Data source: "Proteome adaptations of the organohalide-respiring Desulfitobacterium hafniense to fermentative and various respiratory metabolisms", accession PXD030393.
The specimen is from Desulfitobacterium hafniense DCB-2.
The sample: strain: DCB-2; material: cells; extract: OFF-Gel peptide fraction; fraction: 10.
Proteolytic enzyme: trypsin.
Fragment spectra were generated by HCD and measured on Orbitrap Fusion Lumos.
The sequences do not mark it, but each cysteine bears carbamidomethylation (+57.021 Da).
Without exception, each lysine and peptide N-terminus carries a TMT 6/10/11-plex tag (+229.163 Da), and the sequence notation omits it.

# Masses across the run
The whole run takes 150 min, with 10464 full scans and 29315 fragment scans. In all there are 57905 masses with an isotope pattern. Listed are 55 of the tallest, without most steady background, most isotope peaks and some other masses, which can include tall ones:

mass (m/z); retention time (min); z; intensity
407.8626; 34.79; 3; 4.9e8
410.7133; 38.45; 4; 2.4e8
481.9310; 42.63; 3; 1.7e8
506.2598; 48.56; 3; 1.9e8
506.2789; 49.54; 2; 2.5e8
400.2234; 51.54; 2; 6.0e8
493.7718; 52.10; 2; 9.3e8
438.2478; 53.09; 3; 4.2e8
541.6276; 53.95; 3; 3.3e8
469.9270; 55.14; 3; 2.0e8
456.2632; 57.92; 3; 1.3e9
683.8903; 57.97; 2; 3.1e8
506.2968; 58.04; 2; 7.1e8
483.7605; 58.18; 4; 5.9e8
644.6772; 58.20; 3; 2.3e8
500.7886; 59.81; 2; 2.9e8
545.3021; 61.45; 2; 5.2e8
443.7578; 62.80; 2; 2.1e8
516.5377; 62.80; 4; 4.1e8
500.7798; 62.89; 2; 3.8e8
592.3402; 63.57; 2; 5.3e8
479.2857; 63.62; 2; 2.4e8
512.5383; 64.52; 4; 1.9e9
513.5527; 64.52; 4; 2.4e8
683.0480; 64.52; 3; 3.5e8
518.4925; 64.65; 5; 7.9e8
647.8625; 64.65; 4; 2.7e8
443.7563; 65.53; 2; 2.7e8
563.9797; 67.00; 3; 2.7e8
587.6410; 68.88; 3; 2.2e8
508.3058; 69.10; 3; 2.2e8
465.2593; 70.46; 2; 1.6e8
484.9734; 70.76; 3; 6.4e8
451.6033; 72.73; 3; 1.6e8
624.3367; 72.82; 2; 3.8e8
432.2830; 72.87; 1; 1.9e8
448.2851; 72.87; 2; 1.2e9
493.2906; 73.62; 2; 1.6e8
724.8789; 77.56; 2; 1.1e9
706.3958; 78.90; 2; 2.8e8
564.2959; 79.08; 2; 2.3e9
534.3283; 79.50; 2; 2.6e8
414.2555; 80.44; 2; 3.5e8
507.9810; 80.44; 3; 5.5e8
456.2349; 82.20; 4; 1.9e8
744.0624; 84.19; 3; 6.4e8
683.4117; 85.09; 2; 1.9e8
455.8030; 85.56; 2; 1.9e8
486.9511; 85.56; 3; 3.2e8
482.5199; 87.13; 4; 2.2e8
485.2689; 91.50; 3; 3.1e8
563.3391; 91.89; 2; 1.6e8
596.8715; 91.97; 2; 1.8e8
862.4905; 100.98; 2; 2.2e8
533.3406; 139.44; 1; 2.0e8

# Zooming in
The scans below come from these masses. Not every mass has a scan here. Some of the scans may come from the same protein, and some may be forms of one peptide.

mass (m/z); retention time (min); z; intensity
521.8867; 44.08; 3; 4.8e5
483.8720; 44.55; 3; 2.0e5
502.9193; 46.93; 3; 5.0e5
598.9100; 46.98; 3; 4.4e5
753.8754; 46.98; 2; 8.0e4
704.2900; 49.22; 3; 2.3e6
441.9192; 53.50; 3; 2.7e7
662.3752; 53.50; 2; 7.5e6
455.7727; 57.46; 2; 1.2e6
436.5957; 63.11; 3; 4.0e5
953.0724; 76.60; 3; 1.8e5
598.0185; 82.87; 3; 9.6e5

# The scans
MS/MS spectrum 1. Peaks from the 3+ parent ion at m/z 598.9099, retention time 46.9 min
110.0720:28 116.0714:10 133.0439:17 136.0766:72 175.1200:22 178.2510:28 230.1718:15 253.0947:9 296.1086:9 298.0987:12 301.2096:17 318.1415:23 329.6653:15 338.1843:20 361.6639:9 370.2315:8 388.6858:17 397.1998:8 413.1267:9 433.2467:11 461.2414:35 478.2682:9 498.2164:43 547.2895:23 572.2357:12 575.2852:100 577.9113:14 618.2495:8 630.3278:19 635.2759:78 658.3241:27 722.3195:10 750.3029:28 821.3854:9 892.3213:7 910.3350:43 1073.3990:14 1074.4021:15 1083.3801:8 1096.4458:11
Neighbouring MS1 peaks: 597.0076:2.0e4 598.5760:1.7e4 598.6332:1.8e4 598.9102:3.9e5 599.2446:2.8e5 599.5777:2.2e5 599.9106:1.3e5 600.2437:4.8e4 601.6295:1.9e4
Fragment matches: 175.1200: y1; 338.1843: y2; 498.2164: y3; 635.2759: y4; 318.1415: y4^2; 750.3029: y5; 910.3350: y6; 1073.3990: y7; 301.2096: b1; 461.2414: b2; 575.2852: b3; 722.3195: b4; 618.2495: y4-17; 892.3213: y6-18; 658.3241: b4-64; 821.3854: b5-64; 1096.4458: b7-64; 433.2467: a2; 547.2895: a3; 253.0947: int DH; 298.0987: int HC; 413.1267: int CDH; 110.0720: imm H; 133.0439: imm C(cam); 136.0766: imm Y; 230.1718: intact tag; 1074.4021: y7 iso1
Proposed peptide: ACNM(+15.99)YCDHCYR
Assignment confidence: 0.99
Alternative assignments: none found
Protein: Radical SAM domain protein (Dhaf_3350, B8G2L8)

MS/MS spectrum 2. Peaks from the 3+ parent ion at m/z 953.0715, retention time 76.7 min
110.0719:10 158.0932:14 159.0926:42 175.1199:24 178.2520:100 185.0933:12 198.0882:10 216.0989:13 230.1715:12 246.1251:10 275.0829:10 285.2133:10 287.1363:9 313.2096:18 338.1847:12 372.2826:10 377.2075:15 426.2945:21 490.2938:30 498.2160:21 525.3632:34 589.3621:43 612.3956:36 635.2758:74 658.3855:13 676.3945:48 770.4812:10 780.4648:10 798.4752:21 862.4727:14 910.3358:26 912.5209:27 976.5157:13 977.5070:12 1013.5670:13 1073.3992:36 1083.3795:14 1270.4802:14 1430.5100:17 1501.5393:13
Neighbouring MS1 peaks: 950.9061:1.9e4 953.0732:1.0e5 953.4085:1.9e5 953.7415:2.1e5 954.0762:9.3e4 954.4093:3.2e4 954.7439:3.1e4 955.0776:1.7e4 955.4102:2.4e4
Against scan 1, the neutral mass is about 1062.48 Da heavier. Recurring here: scan 1's y1, y2, y3, y4, y6 and y7.
Fragment matches: 175.1199: y1; 338.1847: y2; 498.2160: y3; 635.2758: y4; 910.3358: y6; 1073.3992: y7; 377.2075: b1; 490.2938: b2; 589.3621: b3; 676.3945: b4; 862.4727: b5; 976.5157: b6; 158.0932: y1-17; 1270.4802: y9-64; 1430.5100: y10-64; 426.2945: b2-64; 525.3632: b3-64; 612.3956: b4-64; 658.3855: b4-18; 798.4752: b5-64; 912.5209: b6-64; 1013.5670: b7-64; 198.0882: int NT-18; 216.0989: int NT; 275.0829: int CN; 287.1363: int TNA; 110.0719: imm H; 159.0926: imm W; 230.1715: intact tag
Proposed peptide: M(+15.99)IVSWNTTNACNM(+15.99)YCDHCYR
Assignment confidence: 0.99
Alternative assignments: none found
Protein: Radical SAM domain protein (Dhaf_3350, B8G2L8)

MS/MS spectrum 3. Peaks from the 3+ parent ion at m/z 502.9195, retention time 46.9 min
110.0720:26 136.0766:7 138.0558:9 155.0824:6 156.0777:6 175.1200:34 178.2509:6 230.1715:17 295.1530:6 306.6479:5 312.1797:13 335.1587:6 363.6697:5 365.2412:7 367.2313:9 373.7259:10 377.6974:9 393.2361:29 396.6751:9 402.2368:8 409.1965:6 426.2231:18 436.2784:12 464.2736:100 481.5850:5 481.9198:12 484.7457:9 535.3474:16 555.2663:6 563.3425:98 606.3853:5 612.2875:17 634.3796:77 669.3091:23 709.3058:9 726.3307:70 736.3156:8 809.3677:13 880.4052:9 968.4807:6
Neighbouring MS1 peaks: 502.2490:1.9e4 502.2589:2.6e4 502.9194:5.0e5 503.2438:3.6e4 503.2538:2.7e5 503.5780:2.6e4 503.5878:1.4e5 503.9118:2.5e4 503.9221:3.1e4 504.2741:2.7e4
Fragment matches: 175.1200: y1; 312.1797: y2; 426.2231: y3; 555.2663: y4; 612.2875: y5; 306.6479: y5^2; 669.3091: y6; 335.1587: y6^2; 726.3307: y7; 363.6697: y7^2; 393.2361: b1; 464.2736: b2; 563.3425: b3; 634.3796: b4; 295.1530: y2-17; 409.1965: y3-17; 709.3058: y7-17; 809.3677: y8-64; 880.4052: y9-64; 365.2412: a1; 436.2784: a2; 535.3474: a3; 606.3853: a4; 481.5850: precursor-64^3; 110.0720: imm H; 136.0766: imm Y; 230.1715: intact tag
Proposed peptide: YAVAM(+15.99)GGGQ(+0.98)NHR
Assignment confidence: 0.99
Alternative assignments: none found
Protein: Probable nicotinate-nucleotide pyrophosphorylase [carboxylating] (Dhaf_0158, B8FZE3)

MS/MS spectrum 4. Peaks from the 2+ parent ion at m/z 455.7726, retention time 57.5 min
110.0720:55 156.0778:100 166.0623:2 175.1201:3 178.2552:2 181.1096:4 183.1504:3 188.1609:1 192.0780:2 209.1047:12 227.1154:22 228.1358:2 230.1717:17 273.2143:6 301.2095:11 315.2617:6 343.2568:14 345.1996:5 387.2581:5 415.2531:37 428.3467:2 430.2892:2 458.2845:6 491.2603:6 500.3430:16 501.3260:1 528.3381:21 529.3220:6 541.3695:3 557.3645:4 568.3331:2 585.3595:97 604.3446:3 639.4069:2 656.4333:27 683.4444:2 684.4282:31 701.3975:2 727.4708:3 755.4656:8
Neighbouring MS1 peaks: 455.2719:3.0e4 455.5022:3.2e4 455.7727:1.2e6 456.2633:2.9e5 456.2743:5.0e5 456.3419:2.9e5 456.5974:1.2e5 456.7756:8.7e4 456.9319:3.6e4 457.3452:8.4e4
Fragment matches: 156.0778: y1; 227.1154: y2; 301.2095: b1; 415.2531: b2; 528.3381: b3; 585.3595: b4; 684.4282: b5; 755.4656: b6; 209.1047: y2-18; 568.3331: b4-17; 273.2143: a1; 387.2581: a2; 500.3430: a3; 557.3645: a4; 656.4333: a5; 727.4708: a6; 228.1358: int NL; 110.0720: imm H; 230.1717: intact tag
Proposed peptide: ANLGVAH
Assignment confidence: 0.98
Alternative assignments: none found
Protein: RarD protein, DMT superfamily transporter (Dhaf_2317, B8FTB4)

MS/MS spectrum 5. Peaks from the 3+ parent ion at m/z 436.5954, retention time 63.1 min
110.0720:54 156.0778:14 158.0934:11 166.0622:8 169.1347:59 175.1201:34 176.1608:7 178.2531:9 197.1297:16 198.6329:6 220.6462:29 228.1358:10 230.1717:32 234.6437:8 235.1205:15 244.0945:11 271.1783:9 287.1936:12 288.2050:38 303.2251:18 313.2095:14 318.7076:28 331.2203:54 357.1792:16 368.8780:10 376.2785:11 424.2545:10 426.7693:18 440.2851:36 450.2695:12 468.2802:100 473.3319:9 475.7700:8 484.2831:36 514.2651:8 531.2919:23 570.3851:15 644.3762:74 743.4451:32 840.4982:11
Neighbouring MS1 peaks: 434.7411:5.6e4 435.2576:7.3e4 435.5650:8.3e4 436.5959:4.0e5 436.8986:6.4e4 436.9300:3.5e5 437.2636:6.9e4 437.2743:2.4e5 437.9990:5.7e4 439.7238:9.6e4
Fragment matches: 175.1201: y1; 288.2050: y2; 531.2919: y4; 644.3762: y5; 743.4451: y6; 840.4982: y7; 331.2203: b1; 468.2802: b2; 234.6437: b2^2; 158.0934: y1-17; 271.1783: y2-17; 514.2651: y4-17; 450.2695: b2-18; 303.2251: a1; 440.2851: a2; 169.1347: int PV-28; 197.1297: int PV; 228.1358: int LN; 235.1205: int HP; 244.0945: int NE; 357.1792: int LNE; 110.0720: imm H; 230.1717: intact tag
Proposed peptide: THPVLNELR
Assignment confidence: 0.99
Alternative assignments: none found
Protein: Radical SAM domain protein (Dhaf_3350, B8G2L8)

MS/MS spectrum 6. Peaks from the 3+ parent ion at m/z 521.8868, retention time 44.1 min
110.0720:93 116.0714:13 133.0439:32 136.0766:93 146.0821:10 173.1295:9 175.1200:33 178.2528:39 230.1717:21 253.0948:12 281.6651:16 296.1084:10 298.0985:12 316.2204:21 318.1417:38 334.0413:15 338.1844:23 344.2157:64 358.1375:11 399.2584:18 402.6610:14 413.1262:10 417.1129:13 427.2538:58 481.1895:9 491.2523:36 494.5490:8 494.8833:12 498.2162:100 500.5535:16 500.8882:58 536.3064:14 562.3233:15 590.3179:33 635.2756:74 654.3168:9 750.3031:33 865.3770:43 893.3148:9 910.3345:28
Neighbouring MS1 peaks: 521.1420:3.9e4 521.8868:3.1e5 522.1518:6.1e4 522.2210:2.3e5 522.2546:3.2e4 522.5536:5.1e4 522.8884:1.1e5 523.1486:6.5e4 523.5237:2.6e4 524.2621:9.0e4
Against scan 1, this peptide measures about 231.07 Da lighter. Recurring here: scan 1's y1, y2, y3, y4, y4^2, y5 and y6. Shifted by that mass: that scan's b3 to 344.2157 (b1 here), b4 to 491.2523 (b2 here).
Fragment matches: 175.1200: y1; 338.1844: y2; 498.2162: y3; 635.2756: y4; 318.1417: y4^2; 750.3031: y5; 910.3345: y6; 344.2157: b1; 491.2523: b2; 654.3168: b3; 481.1895: y3-17; 893.3148: y6-17; 427.2538: b2-64; 590.3179: b3-64; 865.3770: b5-64; 316.2204: a1; 500.5535: precursor-64^3; 253.0948: int DH; 298.0985: int HC; 413.1262: int CDH; 110.0720: imm H; 133.0439: imm C(cam); 136.0766: imm Y; 230.1717: intact tag
Proposed peptide: NM(+15.99)YCDHCYR
Assignment confidence: 0.99
Alternative assignments: none found
Protein: Radical SAM domain protein (Dhaf_3350, B8G2L8)

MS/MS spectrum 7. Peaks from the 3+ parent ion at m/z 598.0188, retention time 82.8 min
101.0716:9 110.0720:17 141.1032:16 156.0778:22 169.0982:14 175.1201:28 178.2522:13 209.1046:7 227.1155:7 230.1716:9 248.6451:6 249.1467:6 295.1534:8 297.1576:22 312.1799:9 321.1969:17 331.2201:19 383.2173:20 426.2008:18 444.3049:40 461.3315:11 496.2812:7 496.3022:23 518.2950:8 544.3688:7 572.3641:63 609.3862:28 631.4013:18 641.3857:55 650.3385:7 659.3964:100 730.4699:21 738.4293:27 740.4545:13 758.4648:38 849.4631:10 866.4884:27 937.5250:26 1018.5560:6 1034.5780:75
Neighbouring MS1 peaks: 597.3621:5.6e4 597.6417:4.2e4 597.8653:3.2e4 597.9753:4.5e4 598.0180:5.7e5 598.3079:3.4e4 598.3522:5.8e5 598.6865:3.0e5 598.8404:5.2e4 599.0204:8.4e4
Fragment matches: 175.1201: y1; 312.1799: y2; 383.2173: y3; 496.3022: y4; 609.3862: y5; 738.4293: y6; 866.4884: y7; 937.5250: y8; 1034.5780: y9; 331.2201: b1; 444.3049: b2; 572.3641: b3; 659.3964: b4; 758.4648: b5; 295.1534: y2-17; 849.4631: y7-17; 641.3857: b4-18; 740.4545: b5-18; 544.3688: a3; 631.4013: a4; 730.4699: a5; 141.1032: int PA-28; 169.0982: int PA; 209.1046: int AH; 297.1576: int PAQ; 426.2008: int PAQE; 101.0716: imm Q; 110.0720: imm H; 230.1716: intact tag
Proposed peptide: TLQSVPAQEILAHR
Assignment confidence: 0.99
Alternative assignments: none found
Protein: RarD protein, DMT superfamily transporter (Dhaf_2317, B8FTB4)

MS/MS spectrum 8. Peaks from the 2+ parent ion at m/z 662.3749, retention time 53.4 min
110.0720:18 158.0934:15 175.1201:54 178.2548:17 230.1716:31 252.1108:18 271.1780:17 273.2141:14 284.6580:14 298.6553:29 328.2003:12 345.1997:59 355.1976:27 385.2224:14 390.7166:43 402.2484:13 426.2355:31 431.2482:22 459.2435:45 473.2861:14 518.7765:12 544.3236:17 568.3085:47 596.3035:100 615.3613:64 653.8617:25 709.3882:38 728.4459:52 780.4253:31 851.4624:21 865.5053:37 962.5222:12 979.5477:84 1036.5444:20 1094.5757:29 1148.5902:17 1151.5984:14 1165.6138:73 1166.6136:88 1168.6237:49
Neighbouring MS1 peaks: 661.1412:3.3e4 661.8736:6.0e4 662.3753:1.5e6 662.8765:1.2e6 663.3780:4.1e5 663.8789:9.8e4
Fragment matches: 175.1201: y1; 402.2484: y4; 473.2861: y5; 544.3236: y6; 615.3613: y7; 728.4459: y8; 865.5053: y9; 979.5477: y10; 345.1997: b1; 459.2435: b2; 596.3035: b3; 709.3882: b4; 780.4253: b5; 390.7166: b5^2; 851.4624: b6; 426.2355: b6^2; 1036.5444: b9; 518.7765: b9^2; 158.0934: y1-17; 271.1780: y2-17; 328.2003: y3-17; 385.2224: y4-17; 962.5222: y10-17; 431.2482: a2; 568.3085: a3; 653.8617: precursor-17^2; 252.1108: int NH; 110.0720: imm H; 230.1716: intact tag
Proposed peptide: DNHIAAAGGIR
Assignment confidence: 0.99
Alternative assignments: none found
Protein: Probable nicotinate-nucleotide pyrophosphorylase [carboxylating] (Dhaf_0158, B8FZE3)

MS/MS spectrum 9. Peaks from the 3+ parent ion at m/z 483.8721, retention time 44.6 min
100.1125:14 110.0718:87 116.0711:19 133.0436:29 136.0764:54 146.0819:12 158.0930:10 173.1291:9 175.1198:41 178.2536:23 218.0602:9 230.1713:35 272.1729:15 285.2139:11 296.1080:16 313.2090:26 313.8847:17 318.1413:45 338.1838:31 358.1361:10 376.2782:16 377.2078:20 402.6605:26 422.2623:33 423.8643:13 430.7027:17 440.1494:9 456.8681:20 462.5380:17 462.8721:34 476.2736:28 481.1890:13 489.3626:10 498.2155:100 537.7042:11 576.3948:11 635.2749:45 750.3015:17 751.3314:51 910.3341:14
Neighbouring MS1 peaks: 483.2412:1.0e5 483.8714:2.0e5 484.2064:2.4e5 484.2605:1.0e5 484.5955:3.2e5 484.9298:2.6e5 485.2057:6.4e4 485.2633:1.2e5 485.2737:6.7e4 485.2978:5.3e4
Compared with scan 6, the neutral mass is about 114.04 Da lighter. Shared peaks include scan 6's y1, y2, y3, y4, y4^2, y5 and y6. Shifted by that mass: that scan's b2 to 377.2078 (b1 here).
Fragment matches: 175.1198: y1; 338.1838: y2; 498.2155: y3; 635.2749: y4; 318.1413: y4^2; 750.3015: y5; 910.3341: y6; 377.2078: b1; 158.0930: y1-17; 481.1890: y3-17; 476.2736: b2-64; 751.3314: b4-64; 462.5380: precursor-64^3; 110.0718: imm H; 133.0436: imm C(cam); 136.0764: imm Y; 230.1713: intact tag
Proposed peptide: M(+15.99)YCDHCYR
Assignment confidence: 0.99
Alternative assignments: none found
Protein: Radical SAM domain protein (Dhaf_3350, B8G2L8)

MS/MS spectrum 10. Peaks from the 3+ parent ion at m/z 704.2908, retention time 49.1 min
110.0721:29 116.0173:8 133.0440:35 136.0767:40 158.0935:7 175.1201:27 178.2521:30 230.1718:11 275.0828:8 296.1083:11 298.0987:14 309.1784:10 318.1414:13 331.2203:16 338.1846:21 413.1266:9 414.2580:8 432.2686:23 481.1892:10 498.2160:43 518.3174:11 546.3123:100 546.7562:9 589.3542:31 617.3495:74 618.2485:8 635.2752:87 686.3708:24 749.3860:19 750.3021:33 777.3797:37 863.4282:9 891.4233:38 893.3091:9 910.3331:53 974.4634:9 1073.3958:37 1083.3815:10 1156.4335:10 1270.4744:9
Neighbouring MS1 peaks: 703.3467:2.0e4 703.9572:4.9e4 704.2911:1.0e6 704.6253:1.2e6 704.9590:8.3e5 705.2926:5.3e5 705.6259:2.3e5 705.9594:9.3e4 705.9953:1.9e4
Against scan 1, this peptide measures about 316.14 Da heavier. Recurring here: that scan's y1, y2, y3, y4, y4^2, y5, y6 and y7. Moved by the same mass: scan 1's b1 to 617.3495 (b4 here), b2 to 777.3797 (b5 here), b3 to 891.4233 (b6 here).
Fragment matches: 175.1201: y1; 338.1846: y2; 498.2160: y3; 635.2752: y4; 318.1414: y4^2; 750.3021: y5; 910.3331: y6; 1073.3958: y7; 331.2203: b1; 432.2686: b2; 546.3123: b3; 617.3495: b4; 777.3797: b5; 891.4233: b6; 158.0935: y1-17; 481.1892: y3-17; 618.2485: y4-17; 893.3091: y6-17; 1156.4335: y8-64; 1270.4744: y9-64; 414.2580: b2-18; 974.4634: b7-64; 518.3174: a3; 589.3542: a4; 749.3860: a5; 863.4282: a6; 275.0828: int CN; 298.0987: int HC; 413.1266: int CDH; 110.0721: imm H; 133.0440: imm C(cam); 136.0767: imm Y; 230.1718: intact tag
Proposed peptide: TTNACNM(+15.99)YCDHCYR
Assignment confidence: 0.99
Alternative assignments: none found
Protein: Radical SAM domain protein (Dhaf_3350, B8G2L8)

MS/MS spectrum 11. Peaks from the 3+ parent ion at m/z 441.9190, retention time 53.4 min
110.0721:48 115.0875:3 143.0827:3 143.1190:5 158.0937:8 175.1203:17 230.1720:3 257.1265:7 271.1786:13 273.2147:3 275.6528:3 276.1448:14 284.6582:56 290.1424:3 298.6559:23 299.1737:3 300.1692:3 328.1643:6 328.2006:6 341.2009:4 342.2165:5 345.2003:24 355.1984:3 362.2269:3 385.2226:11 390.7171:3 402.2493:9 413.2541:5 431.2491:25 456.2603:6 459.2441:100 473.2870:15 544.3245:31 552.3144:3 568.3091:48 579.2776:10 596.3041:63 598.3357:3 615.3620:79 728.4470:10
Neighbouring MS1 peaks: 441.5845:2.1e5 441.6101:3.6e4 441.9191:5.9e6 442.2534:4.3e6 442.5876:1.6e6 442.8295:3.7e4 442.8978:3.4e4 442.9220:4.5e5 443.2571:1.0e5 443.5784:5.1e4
Same neutral mass as scan 8, in a different charge state and at about the same time. Recurring here: that scan's b3, b5^2, y1, y4, y5, y6, y7 and y8.
Fragment matches: 175.1203: y1; 402.2493: y4; 473.2870: y5; 544.3245: y6; 615.3620: y7; 728.4470: y8; 345.2003: b1; 459.2441: b2; 596.3041: b3; 298.6559: b3^2; 355.1984: b4^2; 390.7171: b5^2; 158.0937: y1-17; 271.1786: y2-17; 328.2006: y3-17; 385.2226: y4-17; 456.2603: y5-17; 598.3357: y7-17; 579.2776: b3-17; 290.1424: b3-17^2; 431.2491: a2; 568.3091: a3; 115.0875: int AA-28; 143.0827: int AA; 257.1265: int AAGG; 299.1737: int AGGI; 110.0721: imm H; 230.1720: intact tag
Proposed peptide: DNHIAAAGGIR
Assignment confidence: 0.99
Alternative assignments: none found
Protein: Probable nicotinate-nucleotide pyrophosphorylase [carboxylating] (Dhaf_0158, B8FZE3)

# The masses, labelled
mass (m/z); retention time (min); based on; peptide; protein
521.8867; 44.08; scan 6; NM(+15.99)YCDHCYR; Radical SAM domain protein (B8G2L8)
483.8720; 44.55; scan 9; M(+15.99)YCDHCYR; Radical SAM domain protein (B8G2L8)
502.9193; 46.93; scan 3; YAVAM(+15.99)GGGQ(+0.98)NHR; Probable nicotinate-nucleotide pyrophosphorylase [carboxylating] (B8FZE3)
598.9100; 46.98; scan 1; ACNM(+15.99)YCDHCYR; Radical SAM domain protein (B8G2L8)
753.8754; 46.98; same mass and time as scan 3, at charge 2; YAVAM(+15.99)GGGQ(+0.98)NHR; Probable nicotinate-nucleotide pyrophosphorylase [carboxylating] (B8FZE3)
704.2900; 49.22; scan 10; TTNACNM(+15.99)YCDHCYR; Radical SAM domain protein (B8G2L8)
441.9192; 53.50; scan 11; DNHIAAAGGIR; Probable nicotinate-nucleotide pyrophosphorylase [carboxylating] (B8FZE3)
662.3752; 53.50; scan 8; DNHIAAAGGIR; Probable nicotinate-nucleotide pyrophosphorylase [carboxylating] (B8FZE3)
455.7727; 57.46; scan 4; ANLGVAH; RarD protein, DMT superfamily transporter (B8FTB4)
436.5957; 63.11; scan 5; THPVLNELR; Radical SAM domain protein (B8G2L8)
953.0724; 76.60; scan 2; M(+15.99)IVSWNTTNACNM(+15.99)YCDHCYR; Radical SAM domain protein (B8G2L8)
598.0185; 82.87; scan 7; TLQSVPAQEILAHR; RarD protein, DMT superfamily transporter (B8FTB4)

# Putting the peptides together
- Scans 1, 2, 5, 6, 9 and 10: 6 peptides of Radical SAM domain protein (Dhaf_3350, B8G2L8). These scans cover residues 1-20 and 276-284 of its 332 residues.
- Scans 3, 8 and 11: 2 peptides of Probable nicotinate-nucleotide pyrophosphorylase [carboxylating] (Dhaf_0158, B8FZE3). These scans cover residues 143-154 and 165-175 of its 294 residues.
- Scans 4 and 7: 2 peptides of RarD protein, DMT superfamily transporter (Dhaf_2317, B8FTB4). These scans cover residues 29-42 and 294-300 of its 305 residues.